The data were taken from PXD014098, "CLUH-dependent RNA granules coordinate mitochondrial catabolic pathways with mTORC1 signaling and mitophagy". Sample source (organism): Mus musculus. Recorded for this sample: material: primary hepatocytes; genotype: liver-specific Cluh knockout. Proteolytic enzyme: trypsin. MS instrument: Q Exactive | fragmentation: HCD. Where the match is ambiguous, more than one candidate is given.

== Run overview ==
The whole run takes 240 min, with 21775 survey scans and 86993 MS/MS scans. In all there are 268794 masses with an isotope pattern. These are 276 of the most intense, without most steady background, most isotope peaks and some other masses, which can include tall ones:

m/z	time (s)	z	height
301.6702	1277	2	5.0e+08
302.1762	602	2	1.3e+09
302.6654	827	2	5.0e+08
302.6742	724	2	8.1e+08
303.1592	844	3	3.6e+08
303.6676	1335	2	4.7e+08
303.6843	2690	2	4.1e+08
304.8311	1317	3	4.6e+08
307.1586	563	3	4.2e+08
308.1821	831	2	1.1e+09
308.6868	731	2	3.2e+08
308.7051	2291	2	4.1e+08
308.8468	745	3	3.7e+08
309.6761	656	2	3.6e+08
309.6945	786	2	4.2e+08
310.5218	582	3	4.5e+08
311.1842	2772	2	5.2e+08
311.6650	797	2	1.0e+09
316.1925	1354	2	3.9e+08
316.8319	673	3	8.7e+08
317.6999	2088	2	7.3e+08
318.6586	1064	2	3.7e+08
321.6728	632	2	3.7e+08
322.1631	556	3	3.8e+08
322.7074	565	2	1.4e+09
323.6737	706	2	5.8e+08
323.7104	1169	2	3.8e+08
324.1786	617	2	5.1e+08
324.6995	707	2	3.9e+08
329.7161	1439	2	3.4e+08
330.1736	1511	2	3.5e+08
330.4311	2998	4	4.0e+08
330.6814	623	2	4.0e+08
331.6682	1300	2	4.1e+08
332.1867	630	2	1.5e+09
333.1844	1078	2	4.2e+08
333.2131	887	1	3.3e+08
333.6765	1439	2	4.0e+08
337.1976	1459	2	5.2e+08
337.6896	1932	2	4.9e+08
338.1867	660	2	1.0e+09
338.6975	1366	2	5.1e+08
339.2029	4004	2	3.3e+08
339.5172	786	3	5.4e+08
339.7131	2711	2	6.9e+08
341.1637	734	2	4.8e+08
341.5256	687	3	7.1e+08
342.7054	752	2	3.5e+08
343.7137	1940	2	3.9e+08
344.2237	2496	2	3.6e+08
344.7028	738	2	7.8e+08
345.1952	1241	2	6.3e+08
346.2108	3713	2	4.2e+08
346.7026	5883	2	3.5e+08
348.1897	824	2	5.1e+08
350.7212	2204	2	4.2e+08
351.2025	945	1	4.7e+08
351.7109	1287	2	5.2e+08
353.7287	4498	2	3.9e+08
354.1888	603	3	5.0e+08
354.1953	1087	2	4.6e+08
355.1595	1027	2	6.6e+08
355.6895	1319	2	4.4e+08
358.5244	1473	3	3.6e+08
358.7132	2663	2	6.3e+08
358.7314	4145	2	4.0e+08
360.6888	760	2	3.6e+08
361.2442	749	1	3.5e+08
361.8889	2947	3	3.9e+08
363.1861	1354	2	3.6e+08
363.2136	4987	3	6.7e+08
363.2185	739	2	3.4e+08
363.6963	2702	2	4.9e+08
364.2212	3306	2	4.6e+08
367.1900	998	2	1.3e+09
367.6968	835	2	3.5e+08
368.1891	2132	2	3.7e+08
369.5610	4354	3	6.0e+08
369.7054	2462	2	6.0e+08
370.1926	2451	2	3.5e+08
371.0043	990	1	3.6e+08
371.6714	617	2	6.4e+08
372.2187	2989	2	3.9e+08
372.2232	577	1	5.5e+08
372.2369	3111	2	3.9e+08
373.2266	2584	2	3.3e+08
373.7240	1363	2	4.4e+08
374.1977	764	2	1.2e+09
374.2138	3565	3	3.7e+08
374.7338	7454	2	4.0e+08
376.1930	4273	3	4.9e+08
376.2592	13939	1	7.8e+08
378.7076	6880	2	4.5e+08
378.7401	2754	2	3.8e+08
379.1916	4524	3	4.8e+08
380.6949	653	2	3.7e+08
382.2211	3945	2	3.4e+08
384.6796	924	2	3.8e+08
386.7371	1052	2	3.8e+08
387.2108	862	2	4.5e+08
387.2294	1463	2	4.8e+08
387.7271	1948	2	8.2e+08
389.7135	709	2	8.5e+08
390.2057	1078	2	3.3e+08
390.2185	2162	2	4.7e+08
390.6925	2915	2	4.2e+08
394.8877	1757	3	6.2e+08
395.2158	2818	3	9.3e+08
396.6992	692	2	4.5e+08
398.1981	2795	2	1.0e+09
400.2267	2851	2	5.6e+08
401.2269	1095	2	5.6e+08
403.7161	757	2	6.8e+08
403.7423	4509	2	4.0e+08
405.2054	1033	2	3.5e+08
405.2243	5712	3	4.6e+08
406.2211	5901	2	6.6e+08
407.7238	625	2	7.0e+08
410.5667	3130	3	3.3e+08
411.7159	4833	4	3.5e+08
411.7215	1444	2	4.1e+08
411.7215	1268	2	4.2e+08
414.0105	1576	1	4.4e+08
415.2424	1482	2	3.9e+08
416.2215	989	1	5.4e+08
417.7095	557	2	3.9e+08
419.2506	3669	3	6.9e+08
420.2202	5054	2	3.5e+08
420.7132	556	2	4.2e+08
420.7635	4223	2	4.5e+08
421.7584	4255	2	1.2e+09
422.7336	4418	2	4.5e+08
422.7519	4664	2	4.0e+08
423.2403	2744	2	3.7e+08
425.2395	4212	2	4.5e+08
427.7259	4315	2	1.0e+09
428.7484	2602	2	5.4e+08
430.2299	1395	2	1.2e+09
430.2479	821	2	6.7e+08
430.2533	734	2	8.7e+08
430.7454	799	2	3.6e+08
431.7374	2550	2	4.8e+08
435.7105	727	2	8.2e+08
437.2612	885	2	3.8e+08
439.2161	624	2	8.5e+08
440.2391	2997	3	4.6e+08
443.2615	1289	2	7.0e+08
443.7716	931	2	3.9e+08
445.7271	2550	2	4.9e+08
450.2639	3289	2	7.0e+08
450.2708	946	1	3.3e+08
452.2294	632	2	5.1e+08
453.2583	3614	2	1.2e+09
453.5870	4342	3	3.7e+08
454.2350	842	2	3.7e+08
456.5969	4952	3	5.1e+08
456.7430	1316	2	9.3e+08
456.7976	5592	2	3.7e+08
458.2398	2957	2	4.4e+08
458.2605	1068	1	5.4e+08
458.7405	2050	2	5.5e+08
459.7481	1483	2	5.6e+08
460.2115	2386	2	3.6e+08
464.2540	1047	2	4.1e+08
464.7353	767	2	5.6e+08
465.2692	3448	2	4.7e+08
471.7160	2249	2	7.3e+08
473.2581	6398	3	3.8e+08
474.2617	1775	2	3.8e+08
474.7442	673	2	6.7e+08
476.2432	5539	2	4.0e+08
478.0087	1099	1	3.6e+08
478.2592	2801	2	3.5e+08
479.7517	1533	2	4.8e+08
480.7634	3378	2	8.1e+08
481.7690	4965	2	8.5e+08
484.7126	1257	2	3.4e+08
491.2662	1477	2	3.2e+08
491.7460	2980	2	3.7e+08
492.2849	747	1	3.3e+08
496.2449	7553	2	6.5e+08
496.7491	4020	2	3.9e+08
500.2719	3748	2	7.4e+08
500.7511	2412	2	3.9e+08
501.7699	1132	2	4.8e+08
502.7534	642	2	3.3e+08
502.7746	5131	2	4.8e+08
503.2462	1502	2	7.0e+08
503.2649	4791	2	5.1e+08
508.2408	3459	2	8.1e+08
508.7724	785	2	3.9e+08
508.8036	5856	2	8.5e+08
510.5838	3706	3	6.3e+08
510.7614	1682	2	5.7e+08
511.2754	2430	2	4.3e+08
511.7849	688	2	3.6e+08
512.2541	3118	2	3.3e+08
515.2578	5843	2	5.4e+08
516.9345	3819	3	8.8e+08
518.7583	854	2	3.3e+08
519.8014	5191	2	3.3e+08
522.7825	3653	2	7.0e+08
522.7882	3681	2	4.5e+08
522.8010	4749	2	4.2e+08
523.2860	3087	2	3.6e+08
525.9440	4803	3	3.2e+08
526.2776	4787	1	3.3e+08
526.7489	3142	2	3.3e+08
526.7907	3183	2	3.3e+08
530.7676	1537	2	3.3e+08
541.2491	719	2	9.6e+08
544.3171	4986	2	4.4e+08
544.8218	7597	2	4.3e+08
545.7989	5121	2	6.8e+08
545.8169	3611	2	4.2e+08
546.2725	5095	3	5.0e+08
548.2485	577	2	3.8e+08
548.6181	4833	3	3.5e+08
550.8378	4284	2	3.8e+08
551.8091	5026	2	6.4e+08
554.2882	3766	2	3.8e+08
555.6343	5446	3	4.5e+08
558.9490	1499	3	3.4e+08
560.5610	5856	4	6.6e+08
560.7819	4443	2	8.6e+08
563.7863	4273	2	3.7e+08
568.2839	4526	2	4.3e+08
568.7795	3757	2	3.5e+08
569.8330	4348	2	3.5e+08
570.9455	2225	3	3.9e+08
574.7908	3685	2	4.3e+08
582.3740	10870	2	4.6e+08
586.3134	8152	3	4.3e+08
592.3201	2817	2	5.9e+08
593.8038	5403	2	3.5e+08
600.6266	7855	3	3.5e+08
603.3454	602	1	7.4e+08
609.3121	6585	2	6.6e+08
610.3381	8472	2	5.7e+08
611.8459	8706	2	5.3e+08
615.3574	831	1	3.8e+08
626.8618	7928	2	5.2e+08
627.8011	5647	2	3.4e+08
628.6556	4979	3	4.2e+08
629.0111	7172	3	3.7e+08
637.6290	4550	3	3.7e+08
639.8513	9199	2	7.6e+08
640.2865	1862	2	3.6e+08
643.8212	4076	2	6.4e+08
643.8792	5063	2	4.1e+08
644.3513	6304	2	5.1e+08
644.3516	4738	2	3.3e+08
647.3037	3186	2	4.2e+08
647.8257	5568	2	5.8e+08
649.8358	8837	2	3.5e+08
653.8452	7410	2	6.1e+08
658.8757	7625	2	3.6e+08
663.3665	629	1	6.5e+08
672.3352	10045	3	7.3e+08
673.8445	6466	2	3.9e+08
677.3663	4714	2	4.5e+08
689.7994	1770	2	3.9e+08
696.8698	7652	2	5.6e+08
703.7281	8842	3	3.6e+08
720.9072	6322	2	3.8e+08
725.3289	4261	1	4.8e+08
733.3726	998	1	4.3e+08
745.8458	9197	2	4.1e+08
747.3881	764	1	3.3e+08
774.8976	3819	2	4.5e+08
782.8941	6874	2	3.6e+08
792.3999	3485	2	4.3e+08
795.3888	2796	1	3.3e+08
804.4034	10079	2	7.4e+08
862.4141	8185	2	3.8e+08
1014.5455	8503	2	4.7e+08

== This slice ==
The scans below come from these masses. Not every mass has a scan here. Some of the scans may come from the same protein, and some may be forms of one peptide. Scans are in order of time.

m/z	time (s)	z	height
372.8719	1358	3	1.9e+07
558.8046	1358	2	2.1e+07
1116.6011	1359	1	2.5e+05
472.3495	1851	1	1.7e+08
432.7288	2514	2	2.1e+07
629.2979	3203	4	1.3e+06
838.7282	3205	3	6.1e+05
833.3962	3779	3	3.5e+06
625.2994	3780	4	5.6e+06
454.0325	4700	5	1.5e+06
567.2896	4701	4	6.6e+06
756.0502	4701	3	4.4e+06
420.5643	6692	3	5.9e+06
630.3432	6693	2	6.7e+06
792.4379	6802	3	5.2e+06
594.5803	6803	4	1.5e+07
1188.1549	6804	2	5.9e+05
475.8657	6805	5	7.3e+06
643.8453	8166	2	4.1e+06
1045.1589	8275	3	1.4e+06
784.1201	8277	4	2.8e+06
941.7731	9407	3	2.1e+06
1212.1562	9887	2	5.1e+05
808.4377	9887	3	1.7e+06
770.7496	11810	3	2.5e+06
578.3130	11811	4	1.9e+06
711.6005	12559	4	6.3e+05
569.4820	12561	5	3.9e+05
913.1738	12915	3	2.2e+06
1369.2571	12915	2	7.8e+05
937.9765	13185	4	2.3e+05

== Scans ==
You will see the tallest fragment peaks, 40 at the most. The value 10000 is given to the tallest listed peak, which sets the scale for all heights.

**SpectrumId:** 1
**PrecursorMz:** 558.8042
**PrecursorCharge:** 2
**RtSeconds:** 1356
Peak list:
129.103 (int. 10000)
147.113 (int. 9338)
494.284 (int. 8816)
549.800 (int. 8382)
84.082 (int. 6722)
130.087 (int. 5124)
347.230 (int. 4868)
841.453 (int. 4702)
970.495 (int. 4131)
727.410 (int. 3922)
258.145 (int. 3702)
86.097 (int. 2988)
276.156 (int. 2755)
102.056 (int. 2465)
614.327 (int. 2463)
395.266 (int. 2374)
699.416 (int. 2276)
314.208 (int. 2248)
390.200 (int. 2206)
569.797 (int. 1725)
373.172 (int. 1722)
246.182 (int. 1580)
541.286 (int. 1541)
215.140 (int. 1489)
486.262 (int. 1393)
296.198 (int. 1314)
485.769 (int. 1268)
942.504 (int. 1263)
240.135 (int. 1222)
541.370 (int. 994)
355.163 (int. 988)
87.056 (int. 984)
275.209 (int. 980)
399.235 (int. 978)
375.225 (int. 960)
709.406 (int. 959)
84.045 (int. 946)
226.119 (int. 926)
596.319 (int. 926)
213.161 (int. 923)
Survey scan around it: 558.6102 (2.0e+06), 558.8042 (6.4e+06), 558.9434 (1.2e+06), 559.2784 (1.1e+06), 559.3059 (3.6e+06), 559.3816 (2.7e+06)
Candidates: {"EIRSQLNEK": "99%"}
Protein: Lanosterol 14-alpha demethylase (Cyp51a1, Q8K0C4)
Annotated peaks:
imm(E-H2O): 84.045
imm(K-NH3): 84.082
imm(L/I): 86.097
imm(N): 87.056
a1: 102.056
y1-H2O: 129.103
y1-NH3: 130.087
y1: 147.113
a2: 215.140
y2-H2O: 258.145
y2: 276.156
y3-NH3: 373.172
y3: 390.200
b3: 399.235
y8-NH3^2: 485.769
y8^2: 494.284
parent-H2O^2: 549.800
b5-H2O: 596.319
b5: 614.327
a6: 699.416
b6-H2O: 709.406
b6: 727.410
b7: 841.453
a8: 942.504
b8: 970.495

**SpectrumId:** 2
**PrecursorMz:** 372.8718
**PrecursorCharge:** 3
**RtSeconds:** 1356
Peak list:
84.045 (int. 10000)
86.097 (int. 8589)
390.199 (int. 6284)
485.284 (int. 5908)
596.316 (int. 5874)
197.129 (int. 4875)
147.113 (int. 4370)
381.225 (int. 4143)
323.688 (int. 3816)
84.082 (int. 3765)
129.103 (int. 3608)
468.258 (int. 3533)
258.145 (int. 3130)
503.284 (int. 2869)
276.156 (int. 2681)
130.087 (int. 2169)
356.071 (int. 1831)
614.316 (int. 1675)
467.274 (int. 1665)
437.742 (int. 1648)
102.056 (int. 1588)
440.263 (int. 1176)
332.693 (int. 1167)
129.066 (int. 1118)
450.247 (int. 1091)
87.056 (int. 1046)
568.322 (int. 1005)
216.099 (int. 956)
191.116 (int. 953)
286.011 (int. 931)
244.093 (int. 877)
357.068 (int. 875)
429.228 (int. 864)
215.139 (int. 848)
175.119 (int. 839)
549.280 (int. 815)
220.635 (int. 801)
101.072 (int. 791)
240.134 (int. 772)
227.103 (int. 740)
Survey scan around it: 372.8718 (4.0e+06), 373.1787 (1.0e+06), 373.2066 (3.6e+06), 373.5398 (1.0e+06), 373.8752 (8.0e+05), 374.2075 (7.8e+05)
Same neutral mass as scan 1, in a different charge state and at about the same time. Recurring here: that scan's y1, y2 and y3.
Candidates: {"EIRSQLNEK": "99%"}
Protein: Lanosterol 14-alpha demethylase (Cyp51a1, Q8K0C4)
Annotated peaks:
imm(E-H2O): 84.045
imm(K-NH3): 84.082
imm(L/I): 86.097
imm(N): 87.056
imm(Q): 101.072
a1: 102.056
y1-H2O: 129.103
y1-NH3: 130.087
y1: 147.113
b3-H2O^2: 191.116
a2: 215.139
internal-SQ: 216.099
internal-NE: 244.093
y2-H2O: 258.145
y2: 276.156
b3-H2O: 381.225
y3: 390.199
y7-NH3^2: 429.228
y7^2: 437.742
b4-H2O: 468.258
internal-IRSQ: 485.284
y4: 503.284
b5-H2O: 596.316

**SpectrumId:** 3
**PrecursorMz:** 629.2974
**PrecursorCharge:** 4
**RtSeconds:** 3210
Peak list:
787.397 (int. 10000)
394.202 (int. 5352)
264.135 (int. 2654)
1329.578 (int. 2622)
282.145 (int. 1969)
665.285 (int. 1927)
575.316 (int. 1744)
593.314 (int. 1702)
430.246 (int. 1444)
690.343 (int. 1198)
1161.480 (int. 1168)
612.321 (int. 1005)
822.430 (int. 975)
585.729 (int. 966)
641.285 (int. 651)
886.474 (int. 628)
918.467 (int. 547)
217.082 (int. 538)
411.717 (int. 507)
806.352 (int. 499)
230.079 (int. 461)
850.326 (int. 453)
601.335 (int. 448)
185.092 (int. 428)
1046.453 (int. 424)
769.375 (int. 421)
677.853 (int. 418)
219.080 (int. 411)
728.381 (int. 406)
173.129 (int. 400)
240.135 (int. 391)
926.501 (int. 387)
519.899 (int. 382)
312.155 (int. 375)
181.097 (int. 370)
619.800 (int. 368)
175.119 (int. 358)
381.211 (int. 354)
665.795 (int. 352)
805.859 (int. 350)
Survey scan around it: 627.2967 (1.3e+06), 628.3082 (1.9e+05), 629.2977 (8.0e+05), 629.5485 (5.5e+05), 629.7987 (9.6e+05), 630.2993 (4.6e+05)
Candidates: {"GGDM(ox)SEEKPVDPAPTTVPDGENKK": "90%"}
Protein: Thioredoxin-related transmembrane protein 2 (Tmx2, Q9D710)
Annotated peaks:
internal-SE: 217.082
b3: 230.079
internal-PVD: 312.155
y7^2: 394.202
y5: 575.316
y11^2: 593.314
b13^2: 665.285
y6: 690.343
y7-H2O: 769.375
y7: 787.397
b16-H2O^2: 805.859
b16-NH3^2: 806.352
b8: 850.326
y8: 886.474
b10: 1046.453
b11: 1161.480
b13: 1329.578

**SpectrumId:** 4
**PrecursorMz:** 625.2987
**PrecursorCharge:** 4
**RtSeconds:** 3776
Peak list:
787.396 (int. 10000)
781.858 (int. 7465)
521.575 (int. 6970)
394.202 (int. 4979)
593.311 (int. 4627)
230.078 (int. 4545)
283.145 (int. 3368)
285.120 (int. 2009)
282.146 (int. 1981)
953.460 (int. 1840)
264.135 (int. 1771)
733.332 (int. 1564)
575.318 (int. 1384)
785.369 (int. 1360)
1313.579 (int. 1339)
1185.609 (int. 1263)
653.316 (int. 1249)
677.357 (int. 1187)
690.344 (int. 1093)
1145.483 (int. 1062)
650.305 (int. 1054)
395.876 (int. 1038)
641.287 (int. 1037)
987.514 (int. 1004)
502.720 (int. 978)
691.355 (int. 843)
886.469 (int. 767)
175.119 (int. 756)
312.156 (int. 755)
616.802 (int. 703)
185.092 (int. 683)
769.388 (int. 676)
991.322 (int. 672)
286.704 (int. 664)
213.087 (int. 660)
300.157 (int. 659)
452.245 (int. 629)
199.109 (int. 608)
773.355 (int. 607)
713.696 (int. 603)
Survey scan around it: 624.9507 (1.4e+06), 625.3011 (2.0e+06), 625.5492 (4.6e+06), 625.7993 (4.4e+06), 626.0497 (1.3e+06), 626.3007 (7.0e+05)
Compared with scan 3, this peptide measures about 15.99 Da lighter. Shared peaks include that scan's b3, y5, y6, y7, y7^2, y8 and y11^2. Shifted by that mass: that scan's b11 to 1145.483, b13 to 1313.579.
Candidates: {"GGDMSEEKPVDPAPTTVPDGENKK": "90%"}
Protein: Thioredoxin-related transmembrane protein 2 (Tmx2, Q9D710)
Annotated peaks:
internal-DP-CO: 185.092
internal-PT: 199.109
internal-DP: 213.087
b3: 230.078
internal-PTT-H2O: 282.146
internal-PTT: 300.157
internal-PVD: 312.156
y7^2: 394.202
y11^3: 395.876
y5: 575.318
y11^2: 593.311
internal-PDGENK: 641.287
y13^2: 677.357
y6: 690.344
y7-H2O: 769.388
y7: 787.396
y8: 886.469
y9: 987.514
b11: 1145.483
y11: 1185.609
b13: 1313.579

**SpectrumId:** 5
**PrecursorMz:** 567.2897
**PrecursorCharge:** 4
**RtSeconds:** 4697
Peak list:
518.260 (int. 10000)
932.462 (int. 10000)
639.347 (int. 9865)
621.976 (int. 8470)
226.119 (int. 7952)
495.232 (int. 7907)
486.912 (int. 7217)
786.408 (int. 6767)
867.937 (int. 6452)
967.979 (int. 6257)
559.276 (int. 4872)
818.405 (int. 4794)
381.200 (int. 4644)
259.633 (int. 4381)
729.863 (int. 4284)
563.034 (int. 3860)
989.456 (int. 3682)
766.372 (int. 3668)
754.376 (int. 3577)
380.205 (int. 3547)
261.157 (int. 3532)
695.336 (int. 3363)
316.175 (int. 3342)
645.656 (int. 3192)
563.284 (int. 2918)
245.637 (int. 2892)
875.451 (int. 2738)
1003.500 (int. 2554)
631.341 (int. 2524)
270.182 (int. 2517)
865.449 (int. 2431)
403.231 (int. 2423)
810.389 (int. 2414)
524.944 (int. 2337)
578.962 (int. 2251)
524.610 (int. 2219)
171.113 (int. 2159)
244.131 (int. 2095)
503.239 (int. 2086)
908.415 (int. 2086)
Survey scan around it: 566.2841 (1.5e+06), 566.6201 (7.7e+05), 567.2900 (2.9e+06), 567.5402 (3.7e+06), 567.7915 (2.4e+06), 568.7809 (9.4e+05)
Candidates: {"SRHHLQDDVRVDLYEAANK": "99%"}
Protein: Prostaglandin E synthase 2 (Ptges2, Q8BWM0)
Annotated peaks:
y2-NH3: 244.131
b4^2: 259.633
y2: 261.157
b5^2: 316.175
b6^2: 380.205
b3: 381.200
y4: 403.231
b12^3: 486.912
b8^2: 495.232
b4: 518.260
b13^3: 524.610
b13^3+i: 524.944
parent-NH3^4: 563.034
parent-NH3^4+i: 563.284
b14^3: 578.962
b15^3: 621.976
b5: 631.341
y11^2: 639.347
b16^3: 645.656
y6: 695.336
b12^2: 729.863
y13^2: 754.376
b13^2: 786.408
y14^2: 818.405
b14^2: 867.937
b15^2: 932.462
b16^2: 967.979
b8: 989.456
b17^2: 1003.500

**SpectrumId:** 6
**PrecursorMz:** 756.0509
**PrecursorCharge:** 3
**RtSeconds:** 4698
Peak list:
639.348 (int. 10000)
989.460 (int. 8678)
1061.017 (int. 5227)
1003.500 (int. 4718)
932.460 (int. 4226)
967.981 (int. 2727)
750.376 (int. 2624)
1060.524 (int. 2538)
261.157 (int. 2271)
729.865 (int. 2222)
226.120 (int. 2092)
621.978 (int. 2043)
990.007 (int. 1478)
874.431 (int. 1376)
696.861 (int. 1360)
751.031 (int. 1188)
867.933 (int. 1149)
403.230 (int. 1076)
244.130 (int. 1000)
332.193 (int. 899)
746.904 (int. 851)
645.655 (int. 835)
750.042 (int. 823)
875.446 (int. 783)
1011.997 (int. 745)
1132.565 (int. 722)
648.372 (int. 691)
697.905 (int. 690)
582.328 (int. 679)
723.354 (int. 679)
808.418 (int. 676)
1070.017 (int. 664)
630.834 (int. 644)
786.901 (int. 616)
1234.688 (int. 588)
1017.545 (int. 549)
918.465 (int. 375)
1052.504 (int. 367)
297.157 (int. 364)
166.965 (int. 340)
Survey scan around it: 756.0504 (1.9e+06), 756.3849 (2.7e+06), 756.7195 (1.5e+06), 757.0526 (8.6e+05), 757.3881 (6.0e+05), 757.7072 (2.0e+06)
The same neutral mass as scan 5, at another charge and at about the same time. Recurring here: that scan's b12^2, b14^2, b15^2, b16^2, b17^2, y2, y4 and y11^2.
Candidates: {"SRHHLQDDVRVDLYEAANK": "99%"}
Protein: Prostaglandin E synthase 2 (Ptges2, Q8BWM0)
Annotated peaks:
y2-NH3: 244.130
y2: 261.157
y3: 332.193
y4: 403.230
y11-NH3^2: 630.834
y11^2: 639.348
y12^2: 696.861
b12^2: 729.865
parent-H2O^3: 750.042
parent-NH3^3: 750.376
y7: 808.418
b14^2: 867.933
b7: 874.431
b15^2: 932.460
b16^2: 967.981
b8: 989.460
b17^2: 1003.500
y17^2: 1011.997
b18^2: 1060.524
b18^2+i: 1061.017

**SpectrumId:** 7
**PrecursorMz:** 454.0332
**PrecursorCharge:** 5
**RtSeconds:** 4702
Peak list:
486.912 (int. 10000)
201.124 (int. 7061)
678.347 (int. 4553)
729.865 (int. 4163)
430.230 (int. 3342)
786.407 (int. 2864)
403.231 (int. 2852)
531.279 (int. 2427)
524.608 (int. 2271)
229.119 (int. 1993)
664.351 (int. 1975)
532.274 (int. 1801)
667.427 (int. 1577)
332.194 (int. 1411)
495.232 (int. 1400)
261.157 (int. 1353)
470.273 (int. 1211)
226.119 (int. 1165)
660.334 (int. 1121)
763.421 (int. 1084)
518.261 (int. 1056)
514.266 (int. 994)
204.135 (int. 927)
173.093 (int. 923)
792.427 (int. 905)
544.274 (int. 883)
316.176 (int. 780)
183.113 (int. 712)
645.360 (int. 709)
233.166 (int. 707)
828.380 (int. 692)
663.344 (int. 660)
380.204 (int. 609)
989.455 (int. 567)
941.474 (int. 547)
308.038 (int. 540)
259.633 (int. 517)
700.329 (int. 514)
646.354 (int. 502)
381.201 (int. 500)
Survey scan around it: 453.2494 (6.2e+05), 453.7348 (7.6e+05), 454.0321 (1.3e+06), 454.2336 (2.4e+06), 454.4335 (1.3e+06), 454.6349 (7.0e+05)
Same neutral mass as scan 5, at another charge and at about the same time. The peaks in common include scan 5's b8, b8^2, b12^2, b12^3, b13^2, b13^3, y2 and y4.
Candidates: {"SRHHLQDDVRVDLYEAANK": "99%"}
Protein: Prostaglandin E synthase 2 (Ptges2, Q8BWM0)
Annotated peaks:
internal-DL-CO: 201.124
internal-DL: 229.119
b4^2: 259.633
y2: 261.157
b5^2: 316.176
y3: 332.194
b6^2: 380.204
b3: 381.201
y4: 403.231
internal-DVRV: 470.273
b12^3: 486.912
b8^2: 495.232
y5-H2O: 514.266
b4: 518.261
b13^3: 524.608
y5: 532.274
b11-H2O^2: 663.344
b12^2: 729.865
b13^2: 786.407
b8: 989.455

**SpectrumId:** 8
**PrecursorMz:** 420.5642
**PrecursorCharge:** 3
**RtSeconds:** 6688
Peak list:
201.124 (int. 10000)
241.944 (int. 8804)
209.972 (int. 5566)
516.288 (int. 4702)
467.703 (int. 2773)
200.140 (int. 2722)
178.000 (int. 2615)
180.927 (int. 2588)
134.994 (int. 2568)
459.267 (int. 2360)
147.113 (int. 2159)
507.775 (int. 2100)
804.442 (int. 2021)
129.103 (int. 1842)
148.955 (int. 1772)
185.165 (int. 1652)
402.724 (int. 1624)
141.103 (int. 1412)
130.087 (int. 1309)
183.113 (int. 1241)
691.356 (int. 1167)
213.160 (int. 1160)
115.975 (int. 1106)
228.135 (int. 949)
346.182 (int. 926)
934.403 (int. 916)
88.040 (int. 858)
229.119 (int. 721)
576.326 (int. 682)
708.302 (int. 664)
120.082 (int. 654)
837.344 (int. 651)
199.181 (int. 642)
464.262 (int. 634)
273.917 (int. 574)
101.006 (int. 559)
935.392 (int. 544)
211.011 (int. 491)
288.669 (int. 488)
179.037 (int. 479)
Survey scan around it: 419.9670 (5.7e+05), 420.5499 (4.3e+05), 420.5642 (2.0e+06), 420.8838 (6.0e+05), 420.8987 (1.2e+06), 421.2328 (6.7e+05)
Candidates: {"DLNLLDRC(cam)IK": "99%"}
Protein: Lanosterol 14-alpha demethylase (Cyp51a1, Q8K0C4)
Annotated peaks:
a1: 88.040
y1-H2O: 129.103
y1-NH3: 130.087
y1: 147.113
internal-LN-CO: 200.140
a2: 201.124
internal-LN: 228.135
b2: 229.119
y4^2: 288.669
y5^2: 346.182
y6^2: 402.724
y7^2: 459.267
y8-NH3^2: 507.775
y8^2: 516.288
y4: 576.326
y5: 691.356
y6: 804.442

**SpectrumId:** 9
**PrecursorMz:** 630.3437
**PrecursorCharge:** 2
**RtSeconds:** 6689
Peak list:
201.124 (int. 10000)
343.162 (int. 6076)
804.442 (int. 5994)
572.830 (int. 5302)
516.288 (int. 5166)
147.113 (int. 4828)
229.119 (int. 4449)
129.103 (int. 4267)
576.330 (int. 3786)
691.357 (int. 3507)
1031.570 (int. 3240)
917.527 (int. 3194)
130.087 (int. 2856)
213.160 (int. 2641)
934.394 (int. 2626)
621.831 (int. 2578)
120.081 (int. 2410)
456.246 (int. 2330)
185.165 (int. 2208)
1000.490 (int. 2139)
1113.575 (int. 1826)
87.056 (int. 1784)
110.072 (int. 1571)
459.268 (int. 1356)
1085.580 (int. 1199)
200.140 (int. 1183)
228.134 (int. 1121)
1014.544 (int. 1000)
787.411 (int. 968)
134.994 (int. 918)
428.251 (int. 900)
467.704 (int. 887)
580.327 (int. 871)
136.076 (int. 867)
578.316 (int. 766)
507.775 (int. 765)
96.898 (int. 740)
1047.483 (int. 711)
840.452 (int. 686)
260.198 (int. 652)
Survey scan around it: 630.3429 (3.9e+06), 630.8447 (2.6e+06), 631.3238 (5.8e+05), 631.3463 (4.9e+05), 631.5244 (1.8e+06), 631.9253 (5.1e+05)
Same neutral mass as scan 8, at another charge and at about the same time. Shared peaks include that scan's b2, y1, y4, y5, y6, y7^2 and y8^2.
Candidates: {"DLNLLDRC(cam)IK": "99%"}
Protein: Lanosterol 14-alpha demethylase (Cyp51a1, Q8K0C4)
Annotated peaks:
imm(N): 87.056
y1-H2O: 129.103
y1-NH3: 130.087
y1: 147.113
internal-LN-CO: 200.140
a2: 201.124
internal-LN: 228.134
b2: 229.119
y2: 260.198
b3: 343.162
a4: 428.251
b4: 456.246
y7^2: 459.268
y8-NH3^2: 507.775
y8^2: 516.288
y9^2: 572.830
y4: 576.330
parent-NH3^2: 621.831
y5: 691.357
y6-NH3: 787.411
y6: 804.442
b7: 840.452
y7: 917.527
b8: 1000.490
y8-NH3: 1014.544
y8: 1031.570
a9: 1085.580
b9: 1113.575

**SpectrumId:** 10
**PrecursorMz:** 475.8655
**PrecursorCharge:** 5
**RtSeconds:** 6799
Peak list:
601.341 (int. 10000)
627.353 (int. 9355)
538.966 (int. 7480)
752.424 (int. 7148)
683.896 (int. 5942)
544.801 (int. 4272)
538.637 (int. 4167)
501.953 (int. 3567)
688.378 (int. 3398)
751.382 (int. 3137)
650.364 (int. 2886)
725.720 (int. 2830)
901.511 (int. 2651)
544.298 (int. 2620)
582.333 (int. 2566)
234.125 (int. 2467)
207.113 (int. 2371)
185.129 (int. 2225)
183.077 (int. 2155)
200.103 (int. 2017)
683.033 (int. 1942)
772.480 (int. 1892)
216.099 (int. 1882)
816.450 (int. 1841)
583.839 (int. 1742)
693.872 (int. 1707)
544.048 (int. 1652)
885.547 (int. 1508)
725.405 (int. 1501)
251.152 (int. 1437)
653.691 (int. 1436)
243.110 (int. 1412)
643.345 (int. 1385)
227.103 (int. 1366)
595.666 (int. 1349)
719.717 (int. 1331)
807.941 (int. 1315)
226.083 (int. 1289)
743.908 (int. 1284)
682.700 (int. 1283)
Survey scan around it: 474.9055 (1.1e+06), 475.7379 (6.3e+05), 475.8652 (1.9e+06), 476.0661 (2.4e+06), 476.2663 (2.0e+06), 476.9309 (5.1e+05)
Candidates: {"IAQNFGLQHLSSGHLLRENLK": "99%"}
Protein: Adenylate kinase 4, mitochondrial (Ak4, Q9WUR9)
Annotated peaks:
b2: 185.129
internal-AQ: 200.103
internal-QN: 243.110
internal-HL: 251.152
y13^3: 501.953
y15^3: 582.333
y10^2: 583.839
y16^3: 601.341
y11^2: 627.353
y17^3: 650.364
y12^2: 683.896
y18^3: 688.378
y13-NH3^2: 743.908
y13^2: 752.424
y14-NH3^2: 807.941
y14^2: 816.450
y7: 885.547
y16^2: 901.511

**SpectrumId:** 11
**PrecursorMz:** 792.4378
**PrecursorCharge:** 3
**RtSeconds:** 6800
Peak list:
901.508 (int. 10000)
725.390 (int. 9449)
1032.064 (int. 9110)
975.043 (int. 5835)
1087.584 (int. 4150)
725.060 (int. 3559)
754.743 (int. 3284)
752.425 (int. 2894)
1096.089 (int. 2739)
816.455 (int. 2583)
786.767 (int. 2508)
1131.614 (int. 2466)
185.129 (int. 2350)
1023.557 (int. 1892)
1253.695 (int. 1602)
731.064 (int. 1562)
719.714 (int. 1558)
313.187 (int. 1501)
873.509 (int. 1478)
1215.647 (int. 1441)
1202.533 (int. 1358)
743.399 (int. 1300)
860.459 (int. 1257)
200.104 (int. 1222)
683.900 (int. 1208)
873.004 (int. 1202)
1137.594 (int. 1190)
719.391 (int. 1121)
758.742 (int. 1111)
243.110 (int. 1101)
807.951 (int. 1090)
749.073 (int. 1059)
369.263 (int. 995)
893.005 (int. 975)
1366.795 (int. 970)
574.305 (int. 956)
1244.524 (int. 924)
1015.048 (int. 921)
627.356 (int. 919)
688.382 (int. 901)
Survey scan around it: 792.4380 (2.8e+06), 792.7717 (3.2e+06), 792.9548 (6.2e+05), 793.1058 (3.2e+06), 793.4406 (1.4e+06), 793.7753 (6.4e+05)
Same neutral mass as scan 10, in a different charge state and at about the same time. Shared peaks include scan 10's b2, y11^2, y12^2, y13^2, y14^2, y16^2 and y18^3.
Candidates: {"IAQNFGLQHLSSGHLLRENLK": "99%"}
Protein: Adenylate kinase 4, mitochondrial (Ak4, Q9WUR9)
Annotated peaks:
b2: 185.129
internal-AQ: 200.104
internal-QN: 243.110
b3: 313.187
b5: 574.305
y11^2: 627.356
y12^2: 683.900
y18^3: 688.382
y19^3: 731.064
y13^2: 752.425
y20^3: 754.743
parent-NH3^3: 786.767
y14-NH3^2: 807.951
y14^2: 816.455
y15^2: 873.004
y15^2+i: 873.509
y16-NH3^2: 893.005
y16^2: 901.508
y17^2: 975.043
y18-NH3^2: 1023.557
y18^2: 1032.064
y19-NH3^2: 1087.584
y19^2: 1096.089
y20^2: 1131.614
y11: 1253.695
y12: 1366.795

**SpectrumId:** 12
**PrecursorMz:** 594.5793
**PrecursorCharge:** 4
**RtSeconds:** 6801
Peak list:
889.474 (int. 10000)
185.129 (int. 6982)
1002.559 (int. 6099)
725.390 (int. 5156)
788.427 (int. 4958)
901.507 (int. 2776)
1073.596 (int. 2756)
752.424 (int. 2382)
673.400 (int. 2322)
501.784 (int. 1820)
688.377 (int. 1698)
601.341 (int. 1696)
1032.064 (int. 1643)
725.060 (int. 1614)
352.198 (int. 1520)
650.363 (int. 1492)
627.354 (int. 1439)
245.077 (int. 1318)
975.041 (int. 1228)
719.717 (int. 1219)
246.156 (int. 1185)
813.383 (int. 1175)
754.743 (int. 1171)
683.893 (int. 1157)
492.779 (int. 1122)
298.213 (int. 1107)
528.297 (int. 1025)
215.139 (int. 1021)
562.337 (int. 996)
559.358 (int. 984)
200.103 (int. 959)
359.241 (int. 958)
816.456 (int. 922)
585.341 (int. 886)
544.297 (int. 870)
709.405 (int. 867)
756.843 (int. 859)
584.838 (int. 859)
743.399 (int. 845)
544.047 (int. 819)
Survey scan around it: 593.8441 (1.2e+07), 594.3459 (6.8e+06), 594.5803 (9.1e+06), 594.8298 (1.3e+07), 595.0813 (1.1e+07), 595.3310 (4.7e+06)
The same neutral mass as scan 10, at another charge and at about the same time. The peaks in common include that scan's y11^2, y12^2, y13^2, y14^2, y16^2, y16^3, y17^3 and y18^3.
Candidates: {"IAQNFGLQHLSSGHLLRENLK": "90%"}
Protein: Adenylate kinase 4, mitochondrial (Ak4, Q9WUR9)
Annotated peaks:
b2: 185.129
y16^3: 601.341
y11^2: 627.354
y17^3: 650.363
y12^2: 683.893
y18^3: 688.377
y13^2: 752.424
y20^3: 754.743
y14^2: 816.456
y16^2: 901.507
y17^2: 975.041
y18^2: 1032.064
Probable co-eluting peptide: IALTDNSLIAR, charge 2, m/z 593.84; its peaks: y2 246.156, b3 298.213, y3 359.241, y5 559.358, y6 673.400, y7 788.427, y8 889.474, y9 1002.559, y10 1073.596

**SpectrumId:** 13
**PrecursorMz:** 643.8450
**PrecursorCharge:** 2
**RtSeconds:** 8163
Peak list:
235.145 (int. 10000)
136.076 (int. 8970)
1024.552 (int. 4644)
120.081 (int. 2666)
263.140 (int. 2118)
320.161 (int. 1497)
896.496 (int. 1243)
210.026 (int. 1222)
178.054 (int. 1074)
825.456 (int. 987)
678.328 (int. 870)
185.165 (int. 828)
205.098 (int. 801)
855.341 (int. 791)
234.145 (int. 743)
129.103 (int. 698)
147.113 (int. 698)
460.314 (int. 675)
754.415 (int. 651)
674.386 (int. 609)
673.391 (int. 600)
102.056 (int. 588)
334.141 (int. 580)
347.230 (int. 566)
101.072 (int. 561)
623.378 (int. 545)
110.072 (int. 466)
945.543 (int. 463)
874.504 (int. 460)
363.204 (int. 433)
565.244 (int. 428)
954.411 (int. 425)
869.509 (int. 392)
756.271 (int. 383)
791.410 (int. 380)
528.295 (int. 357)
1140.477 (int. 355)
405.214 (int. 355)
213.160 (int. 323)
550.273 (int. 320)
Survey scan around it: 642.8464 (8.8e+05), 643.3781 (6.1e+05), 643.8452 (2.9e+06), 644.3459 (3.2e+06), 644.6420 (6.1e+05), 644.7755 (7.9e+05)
Candidates: {"YVGAAAMYLISK": "99%"}
Protein: Prostaglandin E synthase 2 (Ptges2, Q8BWM0)
Annotated peaks:
y1-H2O: 129.103
imm(Y): 136.076
y1: 147.113
y2: 234.145
a2: 235.145
b2: 263.140
b3: 320.161
y3: 347.230
y4: 460.314
y5: 623.378
y6: 754.415
y7: 825.456
y8: 896.496
y10: 1024.552

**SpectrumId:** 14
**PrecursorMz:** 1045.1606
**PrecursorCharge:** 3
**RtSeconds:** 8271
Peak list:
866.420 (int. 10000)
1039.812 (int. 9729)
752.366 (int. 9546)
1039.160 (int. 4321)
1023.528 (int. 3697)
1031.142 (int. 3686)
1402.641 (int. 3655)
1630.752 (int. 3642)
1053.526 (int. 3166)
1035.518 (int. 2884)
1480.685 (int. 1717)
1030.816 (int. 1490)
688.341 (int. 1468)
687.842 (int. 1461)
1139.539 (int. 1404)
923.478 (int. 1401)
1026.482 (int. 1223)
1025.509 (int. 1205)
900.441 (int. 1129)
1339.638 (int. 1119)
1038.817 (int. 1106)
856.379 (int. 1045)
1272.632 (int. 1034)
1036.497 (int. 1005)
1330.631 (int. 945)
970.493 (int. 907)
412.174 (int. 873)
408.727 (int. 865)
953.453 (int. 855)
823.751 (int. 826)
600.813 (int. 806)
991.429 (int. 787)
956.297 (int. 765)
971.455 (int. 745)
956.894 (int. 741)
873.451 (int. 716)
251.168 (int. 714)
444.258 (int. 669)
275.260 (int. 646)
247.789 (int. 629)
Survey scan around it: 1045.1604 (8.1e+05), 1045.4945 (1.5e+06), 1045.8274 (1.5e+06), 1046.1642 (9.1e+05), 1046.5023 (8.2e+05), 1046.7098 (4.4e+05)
Candidates: {"ANNRAAEEAFVNDIDESSPGTEWERVAR": "90%"}
Protein: Clathrin light chain (Clta, Q6PFA2)
Annotated peaks:
y4^2: 251.168
y6^2: 408.727
y10^2: 600.813
y12^2: 687.842
y12^2+i: 688.341
y13^2: 752.366
y15^2: 866.420
parent-H2O^3: 1039.160
y20^2: 1139.539
y24-H2O^2: 1330.631
y24^2: 1339.638
b13: 1402.641
b15: 1630.752

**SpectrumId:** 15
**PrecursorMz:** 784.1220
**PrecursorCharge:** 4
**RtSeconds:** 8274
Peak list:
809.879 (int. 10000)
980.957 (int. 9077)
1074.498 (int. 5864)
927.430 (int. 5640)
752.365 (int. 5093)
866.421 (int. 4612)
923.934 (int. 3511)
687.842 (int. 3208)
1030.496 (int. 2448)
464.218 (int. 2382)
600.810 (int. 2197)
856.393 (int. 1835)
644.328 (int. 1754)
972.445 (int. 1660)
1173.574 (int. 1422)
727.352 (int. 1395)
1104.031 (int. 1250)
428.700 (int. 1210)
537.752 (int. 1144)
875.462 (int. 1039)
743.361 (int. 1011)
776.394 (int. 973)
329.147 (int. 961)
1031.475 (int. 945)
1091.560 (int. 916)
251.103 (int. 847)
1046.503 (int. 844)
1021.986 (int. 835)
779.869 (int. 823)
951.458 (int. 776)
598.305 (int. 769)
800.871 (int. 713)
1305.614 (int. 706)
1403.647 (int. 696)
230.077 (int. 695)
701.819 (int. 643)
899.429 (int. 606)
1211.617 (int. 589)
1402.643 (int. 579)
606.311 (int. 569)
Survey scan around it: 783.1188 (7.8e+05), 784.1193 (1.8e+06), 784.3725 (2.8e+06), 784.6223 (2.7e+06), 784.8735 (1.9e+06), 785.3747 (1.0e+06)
Same neutral mass as scan 14, in a different charge state and at about the same time. The peaks in common include scan 14's b13, y10^2, y12^2, y13^2 and y15^2.
Candidates: {"ANNRAAEEAFVNDIDESSPGTEWERVAR": "90%"}
Protein: Clathrin light chain (Clta, Q6PFA2)
Annotated peaks:
internal-ND: 230.077
internal-VND: 329.147
b8^2: 428.700
b9^2: 464.218
b10^2: 537.752
b6: 598.305
y10^2: 600.810
y11^2: 644.328
y12^2: 687.842
b13^2: 701.819
b7: 727.352
y13-H2O^2: 743.361
y13^2: 752.365
parent-NH3^4: 779.869
y14-H2O^2: 800.871
y14^2: 809.879
b8: 856.393
y15^2: 866.421
a9: 899.429
y16^2: 923.934
b9: 927.430
y17-NH3^2: 972.445
y17^2: 980.957
y18-NH3^2: 1021.986
y18^2: 1030.496
a10: 1046.503
b10: 1074.498
y19^2: 1104.031
b11: 1173.574
b13: 1402.643
b13+i: 1403.647

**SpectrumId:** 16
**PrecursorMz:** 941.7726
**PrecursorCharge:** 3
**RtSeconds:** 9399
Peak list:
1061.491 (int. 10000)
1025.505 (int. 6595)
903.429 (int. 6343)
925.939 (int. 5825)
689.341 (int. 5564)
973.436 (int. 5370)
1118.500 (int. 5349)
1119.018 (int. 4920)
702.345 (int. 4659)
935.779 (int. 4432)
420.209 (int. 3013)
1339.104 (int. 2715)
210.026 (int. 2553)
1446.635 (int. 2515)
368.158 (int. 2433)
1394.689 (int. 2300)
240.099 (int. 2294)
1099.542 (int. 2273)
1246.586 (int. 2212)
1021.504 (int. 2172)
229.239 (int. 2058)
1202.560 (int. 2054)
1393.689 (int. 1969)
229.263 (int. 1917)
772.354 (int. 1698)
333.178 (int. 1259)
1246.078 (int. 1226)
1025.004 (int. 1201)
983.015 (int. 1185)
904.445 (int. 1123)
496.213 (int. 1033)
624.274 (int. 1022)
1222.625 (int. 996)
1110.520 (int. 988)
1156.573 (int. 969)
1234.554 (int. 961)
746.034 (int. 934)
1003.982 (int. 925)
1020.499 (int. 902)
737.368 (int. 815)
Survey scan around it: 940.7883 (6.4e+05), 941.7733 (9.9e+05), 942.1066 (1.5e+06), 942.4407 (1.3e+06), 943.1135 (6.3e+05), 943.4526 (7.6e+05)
Candidates: {"DSWAERLDFNPDRYLQDNPASGEK": "90%"}
Protein: Lanosterol 14-alpha demethylase (Cyp51a1, Q8K0C4)
Annotated peaks:
y3: 333.178
y4: 420.209
y12^2: 689.341
y7: 702.345
y23^3: 903.429
y16^2: 925.939
parent-H2O^3: 935.779
b8: 973.436
b16^2: 1003.982
b17^2: 1061.491
b18^2: 1118.500
b20^2: 1202.560
b10: 1234.554
b21^2: 1246.078
b21^2+i: 1246.586
b23^2: 1339.104
b12: 1446.635

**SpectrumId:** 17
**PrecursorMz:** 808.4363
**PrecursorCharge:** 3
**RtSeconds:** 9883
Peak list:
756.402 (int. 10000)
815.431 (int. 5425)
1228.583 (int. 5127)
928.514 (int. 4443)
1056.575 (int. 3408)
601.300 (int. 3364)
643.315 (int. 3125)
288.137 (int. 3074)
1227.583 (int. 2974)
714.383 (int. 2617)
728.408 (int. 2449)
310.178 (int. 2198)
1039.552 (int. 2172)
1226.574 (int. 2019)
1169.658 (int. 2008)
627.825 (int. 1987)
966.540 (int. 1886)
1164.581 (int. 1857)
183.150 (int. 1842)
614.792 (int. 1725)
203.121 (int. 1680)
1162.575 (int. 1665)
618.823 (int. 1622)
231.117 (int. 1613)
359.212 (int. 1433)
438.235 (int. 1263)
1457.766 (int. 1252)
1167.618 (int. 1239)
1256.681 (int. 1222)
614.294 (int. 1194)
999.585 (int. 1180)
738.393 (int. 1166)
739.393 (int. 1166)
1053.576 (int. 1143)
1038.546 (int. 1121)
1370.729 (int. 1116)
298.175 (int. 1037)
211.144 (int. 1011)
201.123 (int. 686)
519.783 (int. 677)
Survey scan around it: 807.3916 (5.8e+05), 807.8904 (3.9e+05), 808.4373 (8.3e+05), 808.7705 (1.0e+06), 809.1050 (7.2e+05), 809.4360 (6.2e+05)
Candidates: {"ERSAAQLPLSNSLQLTLYQYK": "99%"}
Protein: Prostaglandin E synthase 2 (Ptges2, Q8BWM0)
Annotated peaks:
internal-LP-CO: 183.150
internal-LS: 201.123
internal-LP: 211.144
internal-PLS: 298.175
y2: 310.178
y3: 438.235
y8-H2O^2: 519.783
y4: 601.300
b12-H2O^2: 618.823
b12^2: 627.825
b6: 643.315
y5: 714.383
a7: 728.408
b7-H2O: 738.393
b14-H2O^2: 739.393
b7: 756.402
y6: 815.431
y7: 928.514
b9: 966.540
y8-NH3: 1039.552
b10: 1053.576
y8: 1056.575
b11: 1167.618
y9: 1169.658
y10: 1256.681
y11: 1370.729
y12: 1457.766

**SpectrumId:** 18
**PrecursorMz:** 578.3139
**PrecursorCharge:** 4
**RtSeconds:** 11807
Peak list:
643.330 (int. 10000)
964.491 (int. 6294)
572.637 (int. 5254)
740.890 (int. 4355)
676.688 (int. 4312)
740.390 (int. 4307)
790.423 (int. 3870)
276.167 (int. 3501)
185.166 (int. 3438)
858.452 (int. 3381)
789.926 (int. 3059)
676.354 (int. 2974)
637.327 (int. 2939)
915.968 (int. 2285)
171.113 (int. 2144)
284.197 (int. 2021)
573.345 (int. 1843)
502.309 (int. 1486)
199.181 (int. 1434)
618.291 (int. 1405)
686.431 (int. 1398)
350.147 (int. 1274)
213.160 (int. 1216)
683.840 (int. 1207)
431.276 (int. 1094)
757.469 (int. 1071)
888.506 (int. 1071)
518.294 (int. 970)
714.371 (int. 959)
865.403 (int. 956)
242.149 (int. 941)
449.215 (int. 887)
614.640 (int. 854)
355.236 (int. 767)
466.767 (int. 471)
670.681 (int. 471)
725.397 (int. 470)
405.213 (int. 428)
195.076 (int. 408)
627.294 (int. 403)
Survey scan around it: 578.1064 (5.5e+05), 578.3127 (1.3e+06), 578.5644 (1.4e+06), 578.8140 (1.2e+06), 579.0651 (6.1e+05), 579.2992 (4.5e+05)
Candidates: {"GLLVPDHVITRLMMSELETR": "99%"}
Protein: Adenylate kinase 4, mitochondrial (Ak4, Q9WUR9)
Annotated peaks:
b2: 171.113
internal-LV-CO: 185.166
internal-LV: 213.160
y2: 276.167
b3: 284.197
internal-PDH: 350.147
y3: 405.213
internal-VPDH: 449.215
y4: 518.294
y14^3: 572.637
y16^3: 643.330
y17^3: 676.354
y17^3+i: 676.688
y11^2: 683.840
y12^2: 740.390
y12^2+i: 740.890
y13^2: 789.926
y13^2+i: 790.423
y14^2: 858.452
y7: 865.403
y15^2: 915.968
y16^2: 964.491

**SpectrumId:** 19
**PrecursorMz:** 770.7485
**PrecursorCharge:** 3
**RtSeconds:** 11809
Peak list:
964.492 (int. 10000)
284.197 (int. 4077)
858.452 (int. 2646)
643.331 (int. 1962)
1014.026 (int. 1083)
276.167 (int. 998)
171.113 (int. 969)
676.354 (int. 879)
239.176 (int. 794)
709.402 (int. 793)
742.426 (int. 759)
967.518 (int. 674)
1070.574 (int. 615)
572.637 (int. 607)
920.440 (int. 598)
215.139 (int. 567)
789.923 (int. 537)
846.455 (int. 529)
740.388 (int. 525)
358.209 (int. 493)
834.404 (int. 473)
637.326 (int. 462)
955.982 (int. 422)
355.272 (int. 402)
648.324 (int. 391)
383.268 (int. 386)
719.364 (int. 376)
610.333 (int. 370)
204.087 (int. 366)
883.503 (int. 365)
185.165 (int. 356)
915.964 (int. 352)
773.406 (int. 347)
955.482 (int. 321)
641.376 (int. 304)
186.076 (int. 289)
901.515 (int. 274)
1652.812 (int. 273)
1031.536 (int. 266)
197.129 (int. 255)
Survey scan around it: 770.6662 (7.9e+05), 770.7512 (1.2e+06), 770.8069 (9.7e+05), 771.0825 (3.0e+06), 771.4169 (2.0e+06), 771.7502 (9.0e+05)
Same neutral mass as scan 18, in a different charge state and at about the same time. Recurring here: that scan's b3, y2, y12^2, y13^2, y14^2, y15^2, y16^2 and y17^3.
Candidates: {"GLLVPDHVITRLMMSELETR": "90%"}
Protein: Adenylate kinase 4, mitochondrial (Ak4, Q9WUR9)
Annotated peaks:
b2: 171.113
internal-VP: 197.129
internal-IT: 215.139
y2: 276.167
b3: 284.197
a4: 355.272
b4: 383.268
y17^3: 676.354
y12^2: 740.388
y13^2: 789.923
y14^2: 858.452
y15^2: 915.964
y16-H2O^2: 955.482
y16-NH3^2: 955.982
y16^2: 964.492
y17^2: 1014.026
y18^2: 1070.574

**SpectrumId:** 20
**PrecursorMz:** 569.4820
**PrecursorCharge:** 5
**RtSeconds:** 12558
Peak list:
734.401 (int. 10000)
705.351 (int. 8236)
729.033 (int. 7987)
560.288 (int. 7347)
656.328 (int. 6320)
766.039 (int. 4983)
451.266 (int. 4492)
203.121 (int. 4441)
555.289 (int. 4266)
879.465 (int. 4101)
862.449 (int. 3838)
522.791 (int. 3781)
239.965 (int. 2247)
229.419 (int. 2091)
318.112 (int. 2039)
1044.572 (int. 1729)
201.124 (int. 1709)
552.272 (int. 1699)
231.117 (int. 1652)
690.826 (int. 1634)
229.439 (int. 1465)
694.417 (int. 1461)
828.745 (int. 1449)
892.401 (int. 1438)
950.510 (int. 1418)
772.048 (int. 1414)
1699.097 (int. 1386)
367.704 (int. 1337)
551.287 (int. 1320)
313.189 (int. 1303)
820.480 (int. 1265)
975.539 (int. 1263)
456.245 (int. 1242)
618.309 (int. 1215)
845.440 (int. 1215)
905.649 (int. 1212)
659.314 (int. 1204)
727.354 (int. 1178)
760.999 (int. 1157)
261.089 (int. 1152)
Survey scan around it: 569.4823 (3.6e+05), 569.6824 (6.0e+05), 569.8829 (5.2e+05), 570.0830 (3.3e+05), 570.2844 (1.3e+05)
Candidates: {"VMEGLEAFDDLMRHSHIQPWYLR": "90%"}
Protein: Prostaglandin E synthase 2 (Ptges2, Q8BWM0)
Annotated peaks:
a2: 203.121
b2: 231.117
internal-ME: 261.089
internal-MEG: 318.112
y5^2: 367.704
y3: 451.266
internal-PWYL: 560.288
y15^3: 656.328
b6: 659.314
y16^3: 705.351
y17^3: 729.033
y5: 734.401
y18^3: 772.048
y20^3: 828.745
y6-NH3: 845.440
y6: 862.449
y7: 975.539

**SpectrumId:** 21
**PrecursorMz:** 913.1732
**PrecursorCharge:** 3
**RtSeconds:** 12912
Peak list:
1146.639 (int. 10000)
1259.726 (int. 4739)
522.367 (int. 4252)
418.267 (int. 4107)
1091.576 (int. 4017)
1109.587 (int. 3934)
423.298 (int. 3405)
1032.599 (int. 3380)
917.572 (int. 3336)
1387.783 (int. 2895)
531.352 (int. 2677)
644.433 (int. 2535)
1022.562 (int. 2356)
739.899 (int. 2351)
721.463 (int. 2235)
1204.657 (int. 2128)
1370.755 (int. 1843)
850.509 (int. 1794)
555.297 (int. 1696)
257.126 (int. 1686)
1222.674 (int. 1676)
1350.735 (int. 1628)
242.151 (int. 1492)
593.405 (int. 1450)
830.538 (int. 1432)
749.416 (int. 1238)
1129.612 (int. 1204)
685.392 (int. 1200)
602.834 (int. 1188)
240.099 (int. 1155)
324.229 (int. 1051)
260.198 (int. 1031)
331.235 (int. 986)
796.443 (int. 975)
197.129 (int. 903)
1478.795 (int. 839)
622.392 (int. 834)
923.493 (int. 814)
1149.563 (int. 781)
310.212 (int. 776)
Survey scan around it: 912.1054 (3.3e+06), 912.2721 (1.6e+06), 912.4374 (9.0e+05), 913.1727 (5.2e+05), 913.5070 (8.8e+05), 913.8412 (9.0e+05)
Candidates: {"PVILVAQEGDSLQQLNDSSVIISALK": "50%", "VPILVAQEGDSLQQLNDSSVIISALK": "20%"}
The peaks leave doubt about the order of one residue pair.
Annotated peaks for the leading candidate:
b2: 197.129
internal-LQ: 242.151
internal-QQ: 257.126
y2: 260.198
b3: 310.212
y3: 331.235
y4: 418.267
b4: 423.298
b5: 522.367
y5: 531.352
b6: 593.405
y6: 644.433
y13-H2O^2: 685.392
b7: 721.463
y14-H2O^2: 749.416
y8: 830.538
b8: 850.509
y9: 917.572
b10: 1022.562
y10: 1032.599
b11-H2O: 1091.576
b11: 1109.587
y11-NH3: 1129.612
y11: 1146.639
b12-H2O: 1204.657
b12: 1222.674
y12: 1259.726
b13: 1350.735
y13-NH3: 1370.755
y13: 1387.783
b14: 1478.795

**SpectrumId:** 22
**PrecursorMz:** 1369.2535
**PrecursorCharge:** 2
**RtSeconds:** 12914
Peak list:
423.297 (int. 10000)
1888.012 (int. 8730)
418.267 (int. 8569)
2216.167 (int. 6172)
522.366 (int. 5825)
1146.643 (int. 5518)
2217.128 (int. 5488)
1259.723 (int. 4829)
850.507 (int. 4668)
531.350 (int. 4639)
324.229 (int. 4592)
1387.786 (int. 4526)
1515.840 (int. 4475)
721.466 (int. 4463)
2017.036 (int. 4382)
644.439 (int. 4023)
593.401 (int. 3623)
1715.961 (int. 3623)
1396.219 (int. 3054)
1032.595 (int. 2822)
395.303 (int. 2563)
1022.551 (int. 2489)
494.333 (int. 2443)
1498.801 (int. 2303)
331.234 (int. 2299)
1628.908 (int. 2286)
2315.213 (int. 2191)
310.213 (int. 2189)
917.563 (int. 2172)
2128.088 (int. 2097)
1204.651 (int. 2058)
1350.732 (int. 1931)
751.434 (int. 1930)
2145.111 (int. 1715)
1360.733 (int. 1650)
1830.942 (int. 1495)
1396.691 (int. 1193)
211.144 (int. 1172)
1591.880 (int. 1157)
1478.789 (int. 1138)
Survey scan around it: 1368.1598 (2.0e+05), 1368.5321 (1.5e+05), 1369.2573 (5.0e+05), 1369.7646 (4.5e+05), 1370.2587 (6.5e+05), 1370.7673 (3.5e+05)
Candidates: {"VPILVAQEGDSLQQLNDSSVIISALK": "99%"}
Protein: Prostaglandin E synthase 2 (Ptges2, Q8BWM0)
Annotated peaks:
internal-PI: 211.144
b3: 310.213
internal-PIL: 324.229
y3: 331.234
a4: 395.303
y4: 418.267
b4: 423.297
internal-PILVA: 494.333
b5: 522.366
y5: 531.350
b6: 593.401
y6: 644.439
b7: 721.466
b8: 850.507
y9: 917.563
b10: 1022.551
y10: 1032.595
y11: 1146.643
b12-H2O: 1204.651
y12: 1259.723
b13: 1350.732
parent-NH3^2: 1360.733
y13: 1387.786
b14: 1478.789
y14-NH3: 1498.801
y14: 1515.840
b15: 1591.880
y15: 1628.908
y16: 1715.961
y18: 1888.012
y19: 2017.036
y20-NH3: 2128.088
y20: 2145.111
y21: 2216.167
y22: 2315.213

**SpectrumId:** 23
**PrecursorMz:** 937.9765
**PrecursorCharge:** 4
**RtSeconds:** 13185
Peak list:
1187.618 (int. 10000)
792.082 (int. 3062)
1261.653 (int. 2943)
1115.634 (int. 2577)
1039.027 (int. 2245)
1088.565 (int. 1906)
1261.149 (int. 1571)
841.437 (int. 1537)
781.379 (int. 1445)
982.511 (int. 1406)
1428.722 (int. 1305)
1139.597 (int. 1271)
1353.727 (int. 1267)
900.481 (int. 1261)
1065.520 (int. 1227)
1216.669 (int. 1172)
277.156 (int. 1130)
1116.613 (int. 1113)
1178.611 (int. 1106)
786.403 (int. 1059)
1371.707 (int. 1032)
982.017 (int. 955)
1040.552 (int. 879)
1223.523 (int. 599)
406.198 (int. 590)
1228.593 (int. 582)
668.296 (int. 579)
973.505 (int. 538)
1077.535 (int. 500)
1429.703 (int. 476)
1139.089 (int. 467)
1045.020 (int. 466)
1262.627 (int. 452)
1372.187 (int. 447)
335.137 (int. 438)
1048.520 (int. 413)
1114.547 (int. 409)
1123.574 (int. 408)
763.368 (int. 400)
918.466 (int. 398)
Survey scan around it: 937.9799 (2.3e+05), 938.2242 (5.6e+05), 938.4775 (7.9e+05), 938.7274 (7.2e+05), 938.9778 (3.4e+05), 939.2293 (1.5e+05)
Candidates: {"LYEFDLINGYFPTVNYTTMIHTPENPVIRYK": "99%"}
Protein: Lanosterol 14-alpha demethylase (Cyp51a1, Q8K0C4)
Annotated peaks:
b2: 277.156
internal-NGY: 335.137
b3: 406.198
b5: 668.296
b6-H2O: 763.368
b6: 781.379
y20^3: 792.082
y14-NH3^2: 841.437
y15^2: 900.481
y16-NH3^2: 973.505
y16^2: 982.017
y16^2+i: 982.511
y17^2: 1039.027
b9: 1065.520
y18^2: 1088.565
y9: 1115.634
y19^2: 1139.089
y20-H2O^2: 1178.611
y20^2: 1187.618
y10: 1216.669
b10: 1228.593
y21^2: 1261.149
y21^2+i: 1261.653
y11: 1353.727

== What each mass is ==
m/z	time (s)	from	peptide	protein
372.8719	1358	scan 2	EIRSQLNEK	Cyp51a1
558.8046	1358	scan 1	EIRSQLNEK	Cyp51a1
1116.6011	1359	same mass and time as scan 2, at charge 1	EIRSQLNEK	Cyp51a1
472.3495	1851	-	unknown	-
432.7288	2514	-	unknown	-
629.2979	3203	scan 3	GGDM(ox)SEEKPVDPAPTTVPDGENKK	Tmx2
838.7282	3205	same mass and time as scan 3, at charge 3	GGDM(ox)SEEKPVDPAPTTVPDGENKK	Tmx2
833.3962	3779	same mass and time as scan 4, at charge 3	GGDMSEEKPVDPAPTTVPDGENKK	Tmx2
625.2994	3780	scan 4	GGDMSEEKPVDPAPTTVPDGENKK	Tmx2
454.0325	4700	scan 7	SRHHLQDDVRVDLYEAANK	Ptges2
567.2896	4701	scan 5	SRHHLQDDVRVDLYEAANK	Ptges2
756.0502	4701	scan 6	SRHHLQDDVRVDLYEAANK	Ptges2
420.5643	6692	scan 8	DLNLLDRC(cam)IK	Cyp51a1
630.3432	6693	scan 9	DLNLLDRC(cam)IK	Cyp51a1
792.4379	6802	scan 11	IAQNFGLQHLSSGHLLRENLK	Ak4
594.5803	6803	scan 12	IAQNFGLQHLSSGHLLRENLK	Ak4
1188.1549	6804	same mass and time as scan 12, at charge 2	IAQNFGLQHLSSGHLLRENLK	Ak4
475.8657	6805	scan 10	IAQNFGLQHLSSGHLLRENLK	Ak4
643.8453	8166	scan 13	YVGAAAMYLISK	Ptges2
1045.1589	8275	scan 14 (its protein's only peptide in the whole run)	ANNRAAEEAFVNDIDESSPGTEWERVAR	Clta (rests on one peptide)
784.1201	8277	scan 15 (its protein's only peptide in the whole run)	ANNRAAEEAFVNDIDESSPGTEWERVAR	Clta (rests on one peptide)
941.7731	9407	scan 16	DSWAERLDFNPDRYLQDNPASGEK	Cyp51a1
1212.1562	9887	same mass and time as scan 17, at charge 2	ERSAAQLPLSNSLQLTLYQYK	Ptges2
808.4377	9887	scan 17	ERSAAQLPLSNSLQLTLYQYK	Ptges2
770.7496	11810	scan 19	GLLVPDHVITRLMMSELETR	Ak4
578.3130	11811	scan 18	GLLVPDHVITRLMMSELETR	Ak4
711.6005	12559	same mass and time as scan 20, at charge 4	VMEGLEAFDDLMRHSHIQPWYLR	Ptges2
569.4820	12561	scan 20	VMEGLEAFDDLMRHSHIQPWYLR	Ptges2
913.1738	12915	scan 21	PVILVAQEGDSLQQLNDSSVIISALK (uncertain)	-
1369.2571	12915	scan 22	VPILVAQEGDSLQQLNDSSVIISALK	Ptges2
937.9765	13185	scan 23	LYEFDLINGYFPTVNYTTMIHTPENPVIRYK	Cyp51a1

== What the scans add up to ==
- Scans 1, 2, 8, 9, 16 and 23: 4 peptides of Lanosterol 14-alpha demethylase (Cyp51a1, Q8K0C4). These scans cover residues 214-222, 359-368, 413-436 and 469-499 of its 503 residues.
- Scans 5, 6, 7, 13, 17, 20 and 22: 5 peptides of Prostaglandin E synthase 2 (Ptges2, Q8BWM0). These scans cover residues 87-107, 147-172, 279-290, 294-312 and 342-364 of its 384 residues.
- Scans 10, 11, 12, 18 and 19: 2 peptides of Adenylate kinase 4, mitochondrial (Ak4, Q9WUR9). These scans cover residues 25-45 and 61-80 of its 223 residues.